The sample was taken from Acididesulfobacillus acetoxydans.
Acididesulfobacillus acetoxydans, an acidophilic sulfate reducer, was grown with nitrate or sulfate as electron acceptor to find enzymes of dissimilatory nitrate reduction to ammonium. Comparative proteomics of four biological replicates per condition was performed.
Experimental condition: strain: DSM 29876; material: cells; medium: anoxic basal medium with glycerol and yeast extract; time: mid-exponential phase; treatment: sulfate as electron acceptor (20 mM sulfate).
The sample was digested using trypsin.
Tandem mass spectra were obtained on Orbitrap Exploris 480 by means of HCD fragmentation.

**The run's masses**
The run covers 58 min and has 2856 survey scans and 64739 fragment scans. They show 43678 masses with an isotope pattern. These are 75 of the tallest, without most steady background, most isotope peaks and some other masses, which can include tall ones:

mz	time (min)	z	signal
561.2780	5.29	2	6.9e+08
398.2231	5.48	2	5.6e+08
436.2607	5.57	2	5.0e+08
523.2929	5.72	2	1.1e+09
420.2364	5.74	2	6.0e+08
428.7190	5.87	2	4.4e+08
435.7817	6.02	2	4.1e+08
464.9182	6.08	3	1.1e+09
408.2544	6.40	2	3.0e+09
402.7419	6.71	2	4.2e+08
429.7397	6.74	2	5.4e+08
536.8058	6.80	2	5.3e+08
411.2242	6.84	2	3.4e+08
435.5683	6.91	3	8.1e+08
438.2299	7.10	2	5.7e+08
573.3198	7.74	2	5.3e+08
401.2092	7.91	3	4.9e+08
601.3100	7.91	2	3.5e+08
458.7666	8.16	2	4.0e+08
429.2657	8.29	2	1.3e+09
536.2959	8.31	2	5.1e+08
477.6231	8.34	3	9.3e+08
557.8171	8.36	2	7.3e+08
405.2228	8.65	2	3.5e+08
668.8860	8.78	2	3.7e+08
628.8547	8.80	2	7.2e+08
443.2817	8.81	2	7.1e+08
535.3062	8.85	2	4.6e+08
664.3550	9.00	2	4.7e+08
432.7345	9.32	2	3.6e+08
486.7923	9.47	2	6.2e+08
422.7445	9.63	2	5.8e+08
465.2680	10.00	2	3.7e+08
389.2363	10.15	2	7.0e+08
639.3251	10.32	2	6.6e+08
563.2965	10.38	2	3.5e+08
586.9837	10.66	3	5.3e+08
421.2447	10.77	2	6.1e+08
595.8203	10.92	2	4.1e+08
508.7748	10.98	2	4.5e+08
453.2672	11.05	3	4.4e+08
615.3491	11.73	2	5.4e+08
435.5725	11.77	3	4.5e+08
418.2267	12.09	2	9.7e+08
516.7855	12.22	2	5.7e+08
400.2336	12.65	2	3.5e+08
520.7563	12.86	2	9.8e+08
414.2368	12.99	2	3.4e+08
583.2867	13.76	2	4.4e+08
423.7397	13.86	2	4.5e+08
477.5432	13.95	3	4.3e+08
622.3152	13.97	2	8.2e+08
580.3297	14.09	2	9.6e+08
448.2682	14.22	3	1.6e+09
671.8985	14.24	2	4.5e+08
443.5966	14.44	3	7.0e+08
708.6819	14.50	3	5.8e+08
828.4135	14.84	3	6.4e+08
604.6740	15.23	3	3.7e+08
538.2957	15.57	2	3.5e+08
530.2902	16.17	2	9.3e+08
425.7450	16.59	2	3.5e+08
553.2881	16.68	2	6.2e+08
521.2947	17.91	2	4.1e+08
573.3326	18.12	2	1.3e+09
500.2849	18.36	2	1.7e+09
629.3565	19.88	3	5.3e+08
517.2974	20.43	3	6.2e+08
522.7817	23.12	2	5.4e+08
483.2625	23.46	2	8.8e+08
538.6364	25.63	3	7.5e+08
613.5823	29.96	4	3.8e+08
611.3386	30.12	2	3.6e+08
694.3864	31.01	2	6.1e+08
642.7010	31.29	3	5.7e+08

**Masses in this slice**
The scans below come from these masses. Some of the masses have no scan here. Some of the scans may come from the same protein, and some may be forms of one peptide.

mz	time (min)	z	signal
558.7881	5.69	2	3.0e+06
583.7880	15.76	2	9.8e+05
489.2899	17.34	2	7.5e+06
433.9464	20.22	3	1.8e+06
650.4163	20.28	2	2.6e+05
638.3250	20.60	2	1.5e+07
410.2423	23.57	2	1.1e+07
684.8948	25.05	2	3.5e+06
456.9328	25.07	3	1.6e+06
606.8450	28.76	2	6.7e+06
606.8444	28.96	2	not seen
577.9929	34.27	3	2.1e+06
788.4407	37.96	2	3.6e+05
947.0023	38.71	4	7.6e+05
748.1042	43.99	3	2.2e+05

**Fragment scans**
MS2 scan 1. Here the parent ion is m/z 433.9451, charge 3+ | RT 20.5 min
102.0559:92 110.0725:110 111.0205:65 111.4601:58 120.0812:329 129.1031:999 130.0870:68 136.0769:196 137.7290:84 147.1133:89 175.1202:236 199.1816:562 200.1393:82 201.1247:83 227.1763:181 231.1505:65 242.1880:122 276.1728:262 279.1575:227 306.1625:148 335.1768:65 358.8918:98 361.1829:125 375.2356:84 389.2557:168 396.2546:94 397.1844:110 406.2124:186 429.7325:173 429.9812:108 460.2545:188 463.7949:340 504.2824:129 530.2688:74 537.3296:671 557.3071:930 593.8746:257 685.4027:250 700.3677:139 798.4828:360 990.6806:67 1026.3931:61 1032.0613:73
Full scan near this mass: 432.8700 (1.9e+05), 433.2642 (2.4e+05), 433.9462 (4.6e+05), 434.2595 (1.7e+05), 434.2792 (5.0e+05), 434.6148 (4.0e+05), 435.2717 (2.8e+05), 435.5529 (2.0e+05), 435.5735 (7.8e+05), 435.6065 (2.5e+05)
Fragment matches: y1 +R at 175.1202, y3 +GE at 361.1829, y4 +V at 460.2545, y5 +P at 557.3071, y5 2+ at 279.1575, y6 +K at 685.4027, y7 +L at 798.4828, y8 2+ +K at 463.7949, y9 2+ +F at 537.3296, y10 2+ +L at 593.8746, b2 +LL at 227.1763, a2 at 199.1816, internal KL at 242.1880, internal FK at 276.1728, internal LFK at 389.2557, immonium E at 102.0559, immonium F at 120.0812
Shortlist: {"LLFKLKPVGER": "99%"}
Protein: Putative gluconeogenesis factor (DEACI_0316, A0A8S0W6B2)

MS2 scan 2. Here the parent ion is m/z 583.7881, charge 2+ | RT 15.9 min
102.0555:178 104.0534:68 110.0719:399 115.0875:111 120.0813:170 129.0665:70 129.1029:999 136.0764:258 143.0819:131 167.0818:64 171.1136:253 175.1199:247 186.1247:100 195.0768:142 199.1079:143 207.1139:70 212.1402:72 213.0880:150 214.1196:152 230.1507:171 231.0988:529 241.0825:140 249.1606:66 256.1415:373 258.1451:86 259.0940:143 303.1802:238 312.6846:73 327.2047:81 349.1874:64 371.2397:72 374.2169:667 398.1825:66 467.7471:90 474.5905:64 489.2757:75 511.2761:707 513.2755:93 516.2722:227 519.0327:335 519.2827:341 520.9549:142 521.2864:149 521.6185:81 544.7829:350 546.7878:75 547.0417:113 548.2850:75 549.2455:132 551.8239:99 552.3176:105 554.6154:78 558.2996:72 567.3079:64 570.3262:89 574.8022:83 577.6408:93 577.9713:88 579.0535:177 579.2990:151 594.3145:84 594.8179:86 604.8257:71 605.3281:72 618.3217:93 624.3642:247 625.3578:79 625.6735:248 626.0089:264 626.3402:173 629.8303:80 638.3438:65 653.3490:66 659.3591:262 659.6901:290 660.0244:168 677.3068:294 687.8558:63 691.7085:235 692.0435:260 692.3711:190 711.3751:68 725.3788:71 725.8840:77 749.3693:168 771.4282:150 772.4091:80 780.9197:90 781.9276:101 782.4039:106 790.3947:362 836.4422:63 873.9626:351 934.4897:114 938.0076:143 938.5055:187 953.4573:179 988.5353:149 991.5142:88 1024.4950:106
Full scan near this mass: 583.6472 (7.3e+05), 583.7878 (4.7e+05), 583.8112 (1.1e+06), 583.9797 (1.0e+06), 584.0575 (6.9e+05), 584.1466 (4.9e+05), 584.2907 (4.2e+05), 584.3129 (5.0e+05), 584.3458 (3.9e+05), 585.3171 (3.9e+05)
Fragment matches: y1 +R at 175.1199, y4 +DQM at 549.2455, y5 +Q at 677.3068, y6 +L at 790.3947, y7 +Y at 953.4573, y8 +A at 1024.4950, b2 +AA at 143.0819, b3 +A at 214.1196, b6 +YLQ at 618.3217, a2 at 115.0875, a3 at 186.1247, immonium M at 104.0534, immonium Y at 136.0764
Shortlist: {"AAAYLQDQMR": "90%"}
Protein: Peptidase M28 (DEACI_0095, A0A8S0WDR2)

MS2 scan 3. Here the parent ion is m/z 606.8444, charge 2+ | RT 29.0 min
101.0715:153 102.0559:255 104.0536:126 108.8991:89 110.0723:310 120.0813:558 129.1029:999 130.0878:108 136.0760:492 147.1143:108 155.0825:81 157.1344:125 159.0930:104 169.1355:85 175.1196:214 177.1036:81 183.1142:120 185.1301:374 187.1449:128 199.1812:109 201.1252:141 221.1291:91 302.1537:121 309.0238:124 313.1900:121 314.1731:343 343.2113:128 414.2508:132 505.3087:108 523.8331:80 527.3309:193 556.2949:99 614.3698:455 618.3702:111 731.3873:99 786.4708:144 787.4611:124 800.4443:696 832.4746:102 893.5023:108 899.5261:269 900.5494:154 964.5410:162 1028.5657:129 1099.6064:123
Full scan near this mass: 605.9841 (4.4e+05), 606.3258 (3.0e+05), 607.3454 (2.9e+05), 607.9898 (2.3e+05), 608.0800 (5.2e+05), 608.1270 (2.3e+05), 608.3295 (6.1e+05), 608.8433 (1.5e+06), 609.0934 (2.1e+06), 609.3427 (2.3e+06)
Fragment matches: y1 +R at 175.1196, y3 +PA at 343.2113, y4 +A at 414.2508, y5 +L at 527.3309, y6 +S at 614.3698, y7 +W at 800.4443, y8 +V at 899.5261, y9 +E at 1028.5657, y10 +A at 1099.6064, b2 +LA at 185.1301, b3 +E at 314.1731, a2 at 157.1344, immonium E at 102.0559, immonium W at 159.0930
Shortlist: {"LAEVWSLAPAR": "99%"}
Protein: Dihydroorotase (pyrC, A0A8S0W549)

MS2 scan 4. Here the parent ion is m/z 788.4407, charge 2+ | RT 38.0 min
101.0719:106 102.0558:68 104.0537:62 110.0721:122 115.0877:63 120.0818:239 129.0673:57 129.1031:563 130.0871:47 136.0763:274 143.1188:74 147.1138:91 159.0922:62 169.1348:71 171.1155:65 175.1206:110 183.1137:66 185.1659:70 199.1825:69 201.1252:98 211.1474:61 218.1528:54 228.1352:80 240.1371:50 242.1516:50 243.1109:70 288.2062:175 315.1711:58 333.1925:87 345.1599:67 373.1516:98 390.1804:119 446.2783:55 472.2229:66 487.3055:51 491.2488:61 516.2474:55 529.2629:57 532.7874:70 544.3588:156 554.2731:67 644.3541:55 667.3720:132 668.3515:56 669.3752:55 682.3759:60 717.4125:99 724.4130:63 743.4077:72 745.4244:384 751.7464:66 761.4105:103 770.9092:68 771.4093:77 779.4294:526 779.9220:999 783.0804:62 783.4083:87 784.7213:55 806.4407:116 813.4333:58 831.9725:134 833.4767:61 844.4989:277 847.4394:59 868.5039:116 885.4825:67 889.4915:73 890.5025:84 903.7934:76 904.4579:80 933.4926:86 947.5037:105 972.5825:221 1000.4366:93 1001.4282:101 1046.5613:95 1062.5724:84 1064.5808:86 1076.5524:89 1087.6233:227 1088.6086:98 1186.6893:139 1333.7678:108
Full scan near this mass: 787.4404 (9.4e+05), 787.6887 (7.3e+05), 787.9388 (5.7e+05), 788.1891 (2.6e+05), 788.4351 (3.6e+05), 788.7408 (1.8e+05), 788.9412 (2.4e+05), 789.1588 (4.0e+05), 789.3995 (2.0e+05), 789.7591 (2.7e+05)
Fragment matches: y1 +R at 175.1206, y3 +TG at 333.1925, y4 +L at 446.2783, y7 +GEL at 745.4244, y8 +V at 844.4989, y9 +K at 972.5825, y10 +D at 1087.6233, y11 +V at 1186.6893, y12 +F at 1333.7678, y12 2+ at 667.3720, y13 2+ +N at 724.4130, b2 +QN at 243.1109, b3 +F at 390.1804, b3-NH3 at 373.1516, b4-NH3 at 472.2229, b7-H2O at 813.4333, a1 at 101.0719, prec-H2O 2+ at 779.4294, prec-NH3 2+ at 779.9220, immonium E at 102.0558, immonium F at 120.0818
Shortlist: {"QNFVDKVGELLTGR": "90%"}
Protein: Signal recognition particle receptor FtsY (ftsY, A0A8S0X0R1)

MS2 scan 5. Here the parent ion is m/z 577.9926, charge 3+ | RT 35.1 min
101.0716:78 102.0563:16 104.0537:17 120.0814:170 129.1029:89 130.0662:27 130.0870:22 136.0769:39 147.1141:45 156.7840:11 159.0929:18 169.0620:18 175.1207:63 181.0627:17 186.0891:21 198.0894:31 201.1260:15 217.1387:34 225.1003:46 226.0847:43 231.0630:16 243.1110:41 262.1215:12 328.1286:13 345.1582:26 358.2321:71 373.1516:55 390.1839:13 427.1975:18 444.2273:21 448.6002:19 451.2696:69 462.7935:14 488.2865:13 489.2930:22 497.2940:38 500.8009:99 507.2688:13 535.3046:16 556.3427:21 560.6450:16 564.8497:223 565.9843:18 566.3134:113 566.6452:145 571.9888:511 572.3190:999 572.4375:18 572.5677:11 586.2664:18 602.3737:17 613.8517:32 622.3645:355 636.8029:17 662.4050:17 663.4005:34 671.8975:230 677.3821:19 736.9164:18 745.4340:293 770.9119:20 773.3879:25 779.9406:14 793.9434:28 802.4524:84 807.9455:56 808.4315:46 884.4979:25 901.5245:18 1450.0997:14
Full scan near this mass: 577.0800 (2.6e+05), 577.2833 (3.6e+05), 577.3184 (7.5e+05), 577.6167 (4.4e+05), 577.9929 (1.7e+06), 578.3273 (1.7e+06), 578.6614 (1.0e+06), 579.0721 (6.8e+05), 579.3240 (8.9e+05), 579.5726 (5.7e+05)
Compared with scan 4, this peptide measures about 156.09 Da heavier. The peaks in common include that scan's b2, b3 and y1. Shifted by that mass, divided by the ion's charge: scan 4's y3 to 489.2930 (y4 here), y4 to 602.3737 (y5 here), y7 to 901.5245 (y8 here), y12 2+ to 745.4340 (y13 2+ here), y13 2+ to 802.4524 (y14 2+ here).
Fragment matches: y1 +R at 175.1207, y4 +TGR at 489.2930, y5 +L at 602.3737, y6 2+ +L at 358.2321, y8 +GE at 901.5245, y8 2+ at 451.2696, y9 2+ +V at 500.8009, y10 2+ +K at 564.8497, y11 2+ +D at 622.3645, y12 2+ +V at 671.8975, y13 2+ +F at 745.4340, y13 3+ at 497.2940, y14 2+ +N at 802.4524, y14 3+ at 535.3046, b2 +QN at 243.1110, b3 +F at 390.1839, y8-NH3 at 884.4979, y10-NH3 2+ at 556.3427, y11-NH3 2+ at 613.8517, y13-NH3 2+ at 736.9164, y14-NH3 2+ at 793.9434, b2-H2O at 225.1003, b2-NH3 at 226.0847, b3-NH3 at 373.1516, b5-H2O at 586.2664, b14-NH3 2+ at 770.9119, a1 at 101.0716, prec-H2O 3+ at 571.9888, prec-NH3 3+ at 572.3190, internal NF at 262.1215, immonium E at 102.0563, immonium F at 120.0814
Shortlist: {"QNFVDKVGELLTGRR": "99%"}
Protein: Signal recognition particle receptor FtsY (ftsY, A0A8S0X0R1)

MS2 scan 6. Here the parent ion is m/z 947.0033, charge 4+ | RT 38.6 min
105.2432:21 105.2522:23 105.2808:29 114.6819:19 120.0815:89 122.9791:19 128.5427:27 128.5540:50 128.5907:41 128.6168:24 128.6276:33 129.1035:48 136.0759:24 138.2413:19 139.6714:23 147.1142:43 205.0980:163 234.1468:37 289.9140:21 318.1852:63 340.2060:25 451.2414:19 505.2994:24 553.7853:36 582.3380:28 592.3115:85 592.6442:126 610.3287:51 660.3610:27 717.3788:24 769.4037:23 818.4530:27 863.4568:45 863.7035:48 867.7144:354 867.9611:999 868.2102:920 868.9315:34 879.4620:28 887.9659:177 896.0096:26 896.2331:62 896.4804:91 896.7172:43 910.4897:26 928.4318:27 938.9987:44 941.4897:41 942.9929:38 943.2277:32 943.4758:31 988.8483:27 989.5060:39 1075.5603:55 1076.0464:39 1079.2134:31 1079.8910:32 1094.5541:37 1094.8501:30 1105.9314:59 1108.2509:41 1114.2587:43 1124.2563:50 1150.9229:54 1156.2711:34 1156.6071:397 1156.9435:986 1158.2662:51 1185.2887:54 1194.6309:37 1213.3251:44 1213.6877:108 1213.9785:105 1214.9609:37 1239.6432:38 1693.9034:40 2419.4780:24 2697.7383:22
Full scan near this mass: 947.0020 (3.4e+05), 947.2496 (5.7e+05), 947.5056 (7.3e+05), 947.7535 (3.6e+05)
Fragment matches: y1 +K at 147.1142, y2 +S at 234.1468, y5 +SLA at 505.2994, y15 2+ at 887.9659, y15 3+ at 592.3115, y18 2+ +LFD at 1075.5603, y18 3+ at 717.3788, y31 3+ at 1124.2563, y32 3+ +P at 1156.6071, y32 4+ at 867.7144, y34 3+ +GL at 1213.3251, b2 +FG at 205.0980, b3 +L at 318.1852, b17 2+ at 818.4530, y1-H2O at 129.1035, y15-NH3 2+ at 879.4620, b13-H2O 2+ at 610.3287, immonium F at 120.0815, y15 3+ iso1 at 592.6442, y32 4+ iso1 at 867.9611, y32 4+ iso2 at 868.2102, y32 3+ iso1 at 1156.9435
Shortlist: {"FGLPGGTLRPGSPADLVLFDPEWRERITSDSLASK": "90%"}
Protein: Dihydroorotase (pyrC, A0A8S0W549)

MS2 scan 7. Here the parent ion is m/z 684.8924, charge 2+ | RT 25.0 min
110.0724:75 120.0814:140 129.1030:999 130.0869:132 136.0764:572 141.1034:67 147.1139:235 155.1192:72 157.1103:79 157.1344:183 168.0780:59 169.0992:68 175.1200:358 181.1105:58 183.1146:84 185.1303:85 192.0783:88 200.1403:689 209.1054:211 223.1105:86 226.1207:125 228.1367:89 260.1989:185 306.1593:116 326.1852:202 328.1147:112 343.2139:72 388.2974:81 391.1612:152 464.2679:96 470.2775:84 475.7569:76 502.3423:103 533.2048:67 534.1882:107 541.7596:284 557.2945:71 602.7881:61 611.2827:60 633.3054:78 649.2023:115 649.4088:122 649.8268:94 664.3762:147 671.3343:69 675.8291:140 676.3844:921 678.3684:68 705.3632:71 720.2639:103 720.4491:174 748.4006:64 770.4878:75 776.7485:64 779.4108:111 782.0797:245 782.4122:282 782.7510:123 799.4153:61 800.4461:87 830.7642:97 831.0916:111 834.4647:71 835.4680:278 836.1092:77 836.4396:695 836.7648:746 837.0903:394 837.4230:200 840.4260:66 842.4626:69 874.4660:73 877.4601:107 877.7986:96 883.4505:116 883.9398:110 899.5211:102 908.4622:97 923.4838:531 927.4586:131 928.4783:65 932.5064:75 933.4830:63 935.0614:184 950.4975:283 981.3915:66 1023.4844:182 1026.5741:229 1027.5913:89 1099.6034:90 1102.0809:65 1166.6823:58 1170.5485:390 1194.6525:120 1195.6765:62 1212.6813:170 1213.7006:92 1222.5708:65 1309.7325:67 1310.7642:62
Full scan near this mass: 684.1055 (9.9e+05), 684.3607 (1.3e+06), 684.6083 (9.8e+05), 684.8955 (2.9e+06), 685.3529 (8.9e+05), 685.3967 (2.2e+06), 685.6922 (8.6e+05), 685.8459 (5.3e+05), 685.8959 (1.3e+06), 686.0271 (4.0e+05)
Against scan 3, the neutral mass is about 156.10 Da heavier. Recurring here: that scan's y1, y3, y7, y8 and y10. Moved by the same mass: that scan's b3 to 470.2775 (b4 here).
Fragment matches: y1 +R at 175.1200, y3 +PA at 343.2139, y7 at 800.4461, y8 +V at 899.5211, y10 +AE at 1099.6034, y11 +L at 1212.6813, b4 at 470.2775, b7 +VWS at 842.4626, b9 +LA at 1026.5741, b11 +PA at 1194.6525, y1-H2O at 157.1103, y3-NH3 at 326.1852, y11-NH3 at 1195.6765, a11 at 1166.6823, prec-NH3 2+ at 676.3844
Shortlist: {"RLAEVWSLAPAR": "99%"}
Protein: Dihydroorotase (pyrC, A0A8S0W549)
Probably co-isolated: AKFDETVDAAFR, 2+, precursor 685.34. Ions: b2 at 200.1403, y4 at 464.2679, y7 at 779.4108, y9 at 1023.4844, y10 at 1170.5485

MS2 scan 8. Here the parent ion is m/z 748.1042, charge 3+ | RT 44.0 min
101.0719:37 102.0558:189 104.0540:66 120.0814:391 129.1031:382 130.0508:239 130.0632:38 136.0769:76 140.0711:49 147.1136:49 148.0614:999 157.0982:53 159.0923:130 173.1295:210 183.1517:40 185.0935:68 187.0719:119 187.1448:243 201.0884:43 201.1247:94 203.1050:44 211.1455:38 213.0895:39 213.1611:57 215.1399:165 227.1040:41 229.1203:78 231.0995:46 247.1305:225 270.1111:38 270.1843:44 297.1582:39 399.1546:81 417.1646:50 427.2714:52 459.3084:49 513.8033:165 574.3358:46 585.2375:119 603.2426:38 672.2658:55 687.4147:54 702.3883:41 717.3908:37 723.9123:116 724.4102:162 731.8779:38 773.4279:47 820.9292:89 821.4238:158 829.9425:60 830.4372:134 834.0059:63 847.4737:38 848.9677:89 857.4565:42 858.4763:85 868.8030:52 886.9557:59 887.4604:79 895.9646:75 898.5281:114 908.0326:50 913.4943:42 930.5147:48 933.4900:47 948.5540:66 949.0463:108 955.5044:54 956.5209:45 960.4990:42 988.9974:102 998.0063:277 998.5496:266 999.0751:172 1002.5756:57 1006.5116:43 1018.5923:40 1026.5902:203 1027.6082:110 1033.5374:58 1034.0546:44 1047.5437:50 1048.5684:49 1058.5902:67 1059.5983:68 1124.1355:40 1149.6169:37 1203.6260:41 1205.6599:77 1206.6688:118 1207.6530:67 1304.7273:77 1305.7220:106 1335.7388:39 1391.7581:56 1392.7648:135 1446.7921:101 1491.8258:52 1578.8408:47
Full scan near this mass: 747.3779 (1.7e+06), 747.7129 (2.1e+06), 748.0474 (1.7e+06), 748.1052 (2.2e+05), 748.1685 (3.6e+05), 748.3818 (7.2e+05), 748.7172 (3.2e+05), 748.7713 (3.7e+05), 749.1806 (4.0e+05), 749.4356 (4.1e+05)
Fragment matches: nothing assigned
Shortlist: none found

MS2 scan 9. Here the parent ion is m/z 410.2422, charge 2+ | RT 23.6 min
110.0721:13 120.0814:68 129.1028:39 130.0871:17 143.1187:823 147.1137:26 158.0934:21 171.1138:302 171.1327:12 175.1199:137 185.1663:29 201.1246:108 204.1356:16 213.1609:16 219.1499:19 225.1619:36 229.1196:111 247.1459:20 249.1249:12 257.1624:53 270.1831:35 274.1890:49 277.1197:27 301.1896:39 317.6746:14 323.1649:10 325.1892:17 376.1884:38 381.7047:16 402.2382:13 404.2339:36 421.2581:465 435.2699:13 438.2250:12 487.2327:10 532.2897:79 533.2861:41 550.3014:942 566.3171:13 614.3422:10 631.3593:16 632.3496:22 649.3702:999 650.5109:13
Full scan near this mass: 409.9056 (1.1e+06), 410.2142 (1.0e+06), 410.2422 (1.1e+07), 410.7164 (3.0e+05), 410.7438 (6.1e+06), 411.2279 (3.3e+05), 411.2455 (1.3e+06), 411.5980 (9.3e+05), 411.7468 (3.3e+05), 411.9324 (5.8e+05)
Fragment matches: y1 +R at 175.1199, y2 +V at 274.1890, y3 +F at 421.2581, y4 +E at 550.3014, y5 +V at 649.3702, y5 2+ at 325.1892, b2 +GL at 171.1138, b3 +V at 270.1831, y1-NH3 at 158.0934, y2-NH3 at 257.1624, y3-NH3 at 404.2339, y4-H2O at 532.2897, y5-H2O at 631.3593, y5-NH3 at 632.3496, a2 at 143.1187, internal LV-CO at 185.1663, internal VE-CO at 201.1246, internal LV at 213.1609, internal FV-CO at 219.1499, internal VE at 229.1196, internal FV at 247.1459, internal EF-CO at 249.1249, internal EF at 277.1197, internal VEF at 376.1884, immonium F at 120.0814
Shortlist: {"GLVEFVR": "95%"}
Protein: Dihydroorotase (pyrC, A0A8S0W549)

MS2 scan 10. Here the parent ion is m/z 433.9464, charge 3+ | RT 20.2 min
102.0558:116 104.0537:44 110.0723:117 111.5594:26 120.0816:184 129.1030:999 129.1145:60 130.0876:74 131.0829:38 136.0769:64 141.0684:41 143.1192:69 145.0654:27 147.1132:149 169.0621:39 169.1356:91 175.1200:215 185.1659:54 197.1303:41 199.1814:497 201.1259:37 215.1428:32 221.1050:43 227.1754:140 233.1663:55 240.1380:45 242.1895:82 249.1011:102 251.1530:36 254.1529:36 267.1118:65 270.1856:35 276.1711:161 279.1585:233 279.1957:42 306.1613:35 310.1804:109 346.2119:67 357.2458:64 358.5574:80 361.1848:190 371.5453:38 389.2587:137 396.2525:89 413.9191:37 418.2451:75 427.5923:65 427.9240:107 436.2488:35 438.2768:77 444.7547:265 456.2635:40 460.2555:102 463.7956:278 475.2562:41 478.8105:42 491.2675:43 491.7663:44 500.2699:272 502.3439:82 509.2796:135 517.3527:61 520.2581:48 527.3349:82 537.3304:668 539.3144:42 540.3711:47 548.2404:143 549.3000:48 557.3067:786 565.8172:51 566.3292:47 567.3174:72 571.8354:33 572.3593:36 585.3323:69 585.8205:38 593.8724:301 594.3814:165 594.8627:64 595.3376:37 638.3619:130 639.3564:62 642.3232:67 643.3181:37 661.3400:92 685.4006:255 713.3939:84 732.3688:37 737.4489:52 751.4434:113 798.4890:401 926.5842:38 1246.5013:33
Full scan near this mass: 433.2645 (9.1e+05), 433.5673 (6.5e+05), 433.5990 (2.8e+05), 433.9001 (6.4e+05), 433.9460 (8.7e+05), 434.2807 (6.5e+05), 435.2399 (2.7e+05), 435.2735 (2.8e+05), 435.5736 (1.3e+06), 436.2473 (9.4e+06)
Same precursor as scan 1 and at about the same time. Recurring here: that scan's y4, y5, y5 2+, y6, y7, y8 2+, y9 2+ and y10 2+.
Fragment matches: y1 +R at 175.1200, y3 +GE at 361.1848, y4 +V at 460.2555, y5 +P at 557.3067, y5 2+ at 279.1585, y6 +K at 685.4006, y7 +L at 798.4890, y8 +K at 926.5842, y8 2+ at 463.7956, y9 2+ +F at 537.3304, y9 3+ at 358.5574, y10 2+ +L at 593.8724, y10 3+ at 396.2525, b2 +LL at 227.1754, b4 +FK at 502.3439, a2 at 199.1814, internal PV-CO at 169.1356, internal PV at 197.1303, internal KL at 242.1895, internal PVG at 254.1529, internal FK at 276.1711, internal LFK at 389.2587, internal FKLK at 517.3527, immonium E at 102.0558, immonium F at 120.0816, immonium R at 129.1145
Shortlist: {"LLFKLKPVGER": "99%"}
Protein: Putative gluconeogenesis factor (DEACI_0316, A0A8S0W6B2)

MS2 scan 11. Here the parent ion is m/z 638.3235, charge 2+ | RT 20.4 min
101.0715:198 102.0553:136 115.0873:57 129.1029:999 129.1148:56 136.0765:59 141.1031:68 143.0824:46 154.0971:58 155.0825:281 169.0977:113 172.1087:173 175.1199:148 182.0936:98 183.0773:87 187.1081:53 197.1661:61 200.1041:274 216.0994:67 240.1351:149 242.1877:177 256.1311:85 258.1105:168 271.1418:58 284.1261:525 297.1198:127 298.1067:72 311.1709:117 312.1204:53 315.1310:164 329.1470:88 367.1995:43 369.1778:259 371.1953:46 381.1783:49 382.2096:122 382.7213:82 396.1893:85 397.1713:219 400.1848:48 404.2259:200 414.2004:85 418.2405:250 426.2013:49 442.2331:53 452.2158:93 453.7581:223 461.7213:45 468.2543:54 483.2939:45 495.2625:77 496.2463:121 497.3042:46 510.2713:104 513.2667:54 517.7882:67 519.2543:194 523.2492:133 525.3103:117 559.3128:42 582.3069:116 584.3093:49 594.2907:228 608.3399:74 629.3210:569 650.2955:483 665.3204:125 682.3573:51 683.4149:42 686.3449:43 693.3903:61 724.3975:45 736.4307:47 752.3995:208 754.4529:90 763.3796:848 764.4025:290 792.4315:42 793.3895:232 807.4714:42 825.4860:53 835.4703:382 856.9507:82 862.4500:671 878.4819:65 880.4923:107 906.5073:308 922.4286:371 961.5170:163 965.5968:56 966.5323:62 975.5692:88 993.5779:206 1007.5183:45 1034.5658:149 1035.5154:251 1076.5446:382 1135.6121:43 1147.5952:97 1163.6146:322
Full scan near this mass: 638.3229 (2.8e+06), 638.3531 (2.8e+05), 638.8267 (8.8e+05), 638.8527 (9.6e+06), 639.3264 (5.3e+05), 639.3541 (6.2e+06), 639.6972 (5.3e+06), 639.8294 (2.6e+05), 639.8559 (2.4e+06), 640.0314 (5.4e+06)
Fragment matches: y1 +R at 175.1199, y4 +TAG at 404.2259, y5 +D at 519.2543, y6 +M at 650.2955, y7 +L at 763.3796, y8 +V at 862.4500, y9 +V at 961.5170, y10 +D at 1076.5446, b2 +QA at 200.1041, b3 +D at 315.1310, b4 +V at 414.2004, b5 +V at 513.2667, b2-H2O at 182.0936, b2-NH3 at 183.0773, b3-H2O at 297.1198, b3-NH3 at 298.1067, b4-H2O at 396.1893, b4-NH3 at 397.1713, b5-H2O at 495.2625, b5-NH3 at 496.2463, b6-H2O at 608.3399, a1 at 101.0715, a2 at 172.1087, prec-H2O 2+ at 629.3210, immonium R at 129.1148
Shortlist: {"QADVVLMDTAGR": "99%"}
Protein: Signal recognition particle receptor FtsY (ftsY, A0A8S0X0R1)

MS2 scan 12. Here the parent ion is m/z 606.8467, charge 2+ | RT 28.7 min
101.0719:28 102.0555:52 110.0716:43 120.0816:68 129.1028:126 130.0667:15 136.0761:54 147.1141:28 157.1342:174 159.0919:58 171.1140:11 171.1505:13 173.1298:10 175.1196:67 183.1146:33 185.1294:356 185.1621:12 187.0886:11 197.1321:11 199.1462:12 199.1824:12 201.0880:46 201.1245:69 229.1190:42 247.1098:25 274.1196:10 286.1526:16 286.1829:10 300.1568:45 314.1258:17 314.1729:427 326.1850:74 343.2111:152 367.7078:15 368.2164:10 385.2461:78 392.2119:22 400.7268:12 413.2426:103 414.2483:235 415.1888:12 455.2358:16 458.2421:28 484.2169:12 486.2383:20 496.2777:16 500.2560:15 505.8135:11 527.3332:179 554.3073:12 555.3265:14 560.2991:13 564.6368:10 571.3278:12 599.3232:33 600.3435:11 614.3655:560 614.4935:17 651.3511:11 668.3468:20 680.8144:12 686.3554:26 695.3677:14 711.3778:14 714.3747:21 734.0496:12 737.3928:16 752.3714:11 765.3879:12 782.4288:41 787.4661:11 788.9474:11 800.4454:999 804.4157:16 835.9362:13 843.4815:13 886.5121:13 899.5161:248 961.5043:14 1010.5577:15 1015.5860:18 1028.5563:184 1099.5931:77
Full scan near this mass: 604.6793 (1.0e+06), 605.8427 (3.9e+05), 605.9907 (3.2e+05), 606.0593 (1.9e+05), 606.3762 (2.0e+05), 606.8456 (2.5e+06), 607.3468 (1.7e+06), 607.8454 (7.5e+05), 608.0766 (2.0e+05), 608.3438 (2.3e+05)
Same precursor as scan 3 and at about the same time. The peaks in common include scan 3's y3, y4, y5, y6, y7, y8, y9 and y10.
Fragment matches: y1 +R at 175.1196, y3 +PA at 343.2111, y4 +A at 414.2483, y5 +L at 527.3332, y6 +S at 614.3655, y7 +W at 800.4454, y7 2+ at 400.7268, y8 +V at 899.5161, y9 +E at 1028.5563, y10 +A at 1099.5931, b2 +LA at 185.1294, b3 +E at 314.1729, b4 +V at 413.2426, b5 +W at 599.3232, b6 +S at 686.3554, y3-NH3 at 326.1850, y7-H2O at 782.4288, y7-NH3 2+ at 392.2119, b6-H2O at 668.3468, a2 at 157.1342, a4 at 385.2461, a5 at 571.3278, internal SL-CO at 173.1298, internal SL-H2O at 183.1146, internal AE at 201.0880, internal SL at 201.1245, internal EV at 229.1190, internal WS at 274.1196, internal AEV at 300.1568, internal WSLA at 458.2421, internal AEVW at 486.2383, immonium E at 102.0555, immonium W at 159.0919
Shortlist: {"LAEVWSLAPAR": "99%"}
Protein: Dihydroorotase (pyrC, A0A8S0W549)

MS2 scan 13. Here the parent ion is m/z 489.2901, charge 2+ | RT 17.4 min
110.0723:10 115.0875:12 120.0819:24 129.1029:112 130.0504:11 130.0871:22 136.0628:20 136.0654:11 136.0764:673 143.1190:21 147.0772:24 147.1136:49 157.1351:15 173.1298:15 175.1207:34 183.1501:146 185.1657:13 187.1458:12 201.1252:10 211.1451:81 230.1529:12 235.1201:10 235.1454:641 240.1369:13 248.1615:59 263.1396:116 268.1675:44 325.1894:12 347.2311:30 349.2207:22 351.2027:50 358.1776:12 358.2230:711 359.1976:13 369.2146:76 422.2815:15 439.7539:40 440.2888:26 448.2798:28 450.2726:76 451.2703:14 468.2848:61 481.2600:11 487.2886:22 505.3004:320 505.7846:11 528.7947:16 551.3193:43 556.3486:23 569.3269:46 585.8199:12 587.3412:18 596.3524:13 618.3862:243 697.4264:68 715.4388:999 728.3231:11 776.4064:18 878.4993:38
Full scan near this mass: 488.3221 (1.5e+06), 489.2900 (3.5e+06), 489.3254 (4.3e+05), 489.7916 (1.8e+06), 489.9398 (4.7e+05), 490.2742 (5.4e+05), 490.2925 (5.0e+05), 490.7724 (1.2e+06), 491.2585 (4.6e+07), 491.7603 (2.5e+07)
Fragment matches: y1 +K at 147.1136, y2 +T at 248.1615, y3 +V at 347.2311, y4 +T at 448.2798, y5 +G at 505.3004, y6 +L at 618.3862, y7 +P at 715.4388, y7 2+ at 358.2230, y8 +Y at 878.4993, y8 2+ at 439.7539, b2 +VY at 263.1396, y1-H2O at 129.1029, y1-NH3 at 130.0871, y2-H2O at 230.1529, y5-H2O at 487.2886, y7-H2O at 697.4264, y7-H2O 2+ at 349.2207, a2 at 235.1454, internal TV-CO at 173.1298, internal PL-CO at 183.1501, internal TV at 201.1252, internal PL at 211.1451, internal PLG at 268.1675, internal PLGT at 369.2146, internal PLGTV at 468.2848, immonium Y at 136.0764
Shortlist: {"VYPLGTVTK": "99%"}
Protein: Dihydroorotase (pyrC, A0A8S0W549)

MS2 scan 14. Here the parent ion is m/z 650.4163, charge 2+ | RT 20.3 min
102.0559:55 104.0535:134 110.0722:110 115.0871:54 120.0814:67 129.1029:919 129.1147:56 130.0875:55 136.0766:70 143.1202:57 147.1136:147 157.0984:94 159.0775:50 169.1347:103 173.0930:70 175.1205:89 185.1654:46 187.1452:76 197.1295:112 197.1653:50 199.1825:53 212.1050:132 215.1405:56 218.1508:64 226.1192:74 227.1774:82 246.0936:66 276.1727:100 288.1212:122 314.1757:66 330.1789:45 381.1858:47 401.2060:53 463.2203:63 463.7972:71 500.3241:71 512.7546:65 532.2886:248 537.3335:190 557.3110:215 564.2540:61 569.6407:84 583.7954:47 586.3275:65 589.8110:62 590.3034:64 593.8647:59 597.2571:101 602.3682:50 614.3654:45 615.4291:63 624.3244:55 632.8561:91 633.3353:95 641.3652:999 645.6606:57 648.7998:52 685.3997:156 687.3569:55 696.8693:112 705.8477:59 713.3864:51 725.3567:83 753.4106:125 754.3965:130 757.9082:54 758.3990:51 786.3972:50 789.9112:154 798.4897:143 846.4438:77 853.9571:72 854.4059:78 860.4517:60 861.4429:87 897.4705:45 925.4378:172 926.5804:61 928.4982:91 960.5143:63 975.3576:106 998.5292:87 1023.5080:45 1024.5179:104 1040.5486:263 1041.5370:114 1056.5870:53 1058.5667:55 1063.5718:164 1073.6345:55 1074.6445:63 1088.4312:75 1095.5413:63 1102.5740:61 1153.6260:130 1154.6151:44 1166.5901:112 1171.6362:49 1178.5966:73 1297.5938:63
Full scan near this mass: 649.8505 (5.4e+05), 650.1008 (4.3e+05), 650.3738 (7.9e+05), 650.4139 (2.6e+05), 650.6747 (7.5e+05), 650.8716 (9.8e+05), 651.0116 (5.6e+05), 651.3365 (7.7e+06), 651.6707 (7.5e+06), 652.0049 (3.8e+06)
Same neutral mass as scan 10, at another charge and at about the same time. Recurring here: that scan's y1, y5, y6, y7, y8, y8 2+, y9 2+ and y10 2+.
Fragment matches: y1 +R at 175.1205, y5 at 557.3110, y6 +K at 685.3997, y7 +L at 798.4897, y8 +K at 926.5804, y8 2+ at 463.7972, y9 +F at 1073.6345, y9 2+ at 537.3335, y10 2+ +L at 593.8647, b2 +LL at 227.1774, b5 +FKL at 615.4291, a2 at 199.1825, immonium E at 102.0559, immonium F at 120.0814, immonium R at 129.1147, y9 iso1 at 1074.6445
Shortlist: {"LLFKLKPVGER": "90%"}
Protein: Putative gluconeogenesis factor (DEACI_0316, A0A8S0W6B2)
Probably co-isolated: MNKAELVAAVAEKTDM(ox)SK, 3+, precursor 651.34. Ions: y1 at 147.1136, b2 at 246.0936, y3 at 381.1858, y5 at 597.2571, b6 at 687.3569, y6 at 725.3567, y7 at 854.4059, y8 at 925.4378, b9 at 928.4982, y10 at 1095.5413, y11 at 1166.5901

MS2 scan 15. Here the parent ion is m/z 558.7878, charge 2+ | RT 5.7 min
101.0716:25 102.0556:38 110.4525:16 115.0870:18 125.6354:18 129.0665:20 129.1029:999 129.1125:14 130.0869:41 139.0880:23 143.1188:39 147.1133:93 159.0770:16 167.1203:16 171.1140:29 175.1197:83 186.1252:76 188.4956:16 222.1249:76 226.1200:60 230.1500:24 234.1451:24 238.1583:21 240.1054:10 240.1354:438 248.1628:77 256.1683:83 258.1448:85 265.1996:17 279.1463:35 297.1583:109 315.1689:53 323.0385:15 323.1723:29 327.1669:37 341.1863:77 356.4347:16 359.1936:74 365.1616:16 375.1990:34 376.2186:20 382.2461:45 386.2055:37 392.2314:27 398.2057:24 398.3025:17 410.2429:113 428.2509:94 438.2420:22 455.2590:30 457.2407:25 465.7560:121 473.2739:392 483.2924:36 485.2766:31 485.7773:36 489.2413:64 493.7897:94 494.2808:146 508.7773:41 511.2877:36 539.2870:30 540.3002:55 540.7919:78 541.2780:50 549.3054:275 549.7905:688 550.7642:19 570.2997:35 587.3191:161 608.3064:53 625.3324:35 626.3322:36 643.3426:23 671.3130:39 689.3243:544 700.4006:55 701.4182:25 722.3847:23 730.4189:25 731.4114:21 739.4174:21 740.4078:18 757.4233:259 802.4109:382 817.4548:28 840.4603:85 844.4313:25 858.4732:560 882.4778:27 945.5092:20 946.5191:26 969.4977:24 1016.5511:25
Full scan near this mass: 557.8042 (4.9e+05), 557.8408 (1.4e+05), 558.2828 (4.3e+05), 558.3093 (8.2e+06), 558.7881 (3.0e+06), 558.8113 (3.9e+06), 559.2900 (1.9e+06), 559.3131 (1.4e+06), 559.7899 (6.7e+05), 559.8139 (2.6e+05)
Fragment matches: y1 +R at 175.1197, y3 +AE at 375.1990, y4 +N at 489.2413, y6 +EA at 689.3243, y7 +I at 802.4109, y8 2+ +K at 465.7560, b3 +EGK at 315.1689, b4 +I at 428.2509, b5 2+ +E at 279.1463, y6-H2O at 671.3130, y8-NH3 2+ at 457.2407, y9-H2O at 969.4977, b3-H2O at 297.1583, b4-H2O at 410.2429, b5-H2O at 539.2870, b8-H2O 2+ at 398.2057, a1 at 102.0556, a2 at 159.0770, prec-H2O 2+ at 549.7905, immonium R at 129.1125
Shortlist: {"EGKIEANAER": "99%"}
Protein: Dihydroorotase (pyrC, A0A8S0W549)

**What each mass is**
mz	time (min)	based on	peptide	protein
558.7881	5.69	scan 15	EGKIEANAER	pyrC
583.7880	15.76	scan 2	AAAYLQDQMR	Peptidase M28 (A0A8S0WDR2)
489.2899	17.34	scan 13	VYPLGTVTK	pyrC
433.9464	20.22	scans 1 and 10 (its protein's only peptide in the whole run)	LLFKLKPVGER	Putative gluconeogenesis factor (A0A8S0W6B2) (rests on one peptide)
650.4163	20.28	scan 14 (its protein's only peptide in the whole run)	LLFKLKPVGER	Putative gluconeogenesis factor (A0A8S0W6B2) (rests on one peptide)
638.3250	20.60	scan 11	QADVVLMDTAGR	ftsY
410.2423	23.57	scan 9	GLVEFVR	pyrC
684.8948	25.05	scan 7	RLAEVWSLAPAR	pyrC
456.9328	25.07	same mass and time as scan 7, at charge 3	RLAEVWSLAPAR	pyrC
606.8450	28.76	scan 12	LAEVWSLAPAR	pyrC
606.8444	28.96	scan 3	LAEVWSLAPAR	pyrC
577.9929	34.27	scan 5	QNFVDKVGELLTGRR	ftsY
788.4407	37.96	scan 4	QNFVDKVGELLTGR	ftsY
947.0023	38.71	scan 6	FGLPGGTLRPGSPADLVLFDPEWRERITSDSLASK	pyrC
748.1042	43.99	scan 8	unlabelled	-

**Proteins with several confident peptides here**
- Scans 3, 6, 7, 9, 12, 13 and 15: 6 peptides of Dihydroorotase (pyrC, A0A8S0W549). These scans cover residues 25-34, 110-116, 127-135, 356-367 and 369-403 of its 444 residues.
- Scans 4, 5 and 11: 3 peptides of Signal recognition particle receptor FtsY (ftsY, A0A8S0X0R1). These scans cover residues 17-31 and 184-195 of its 310 residues.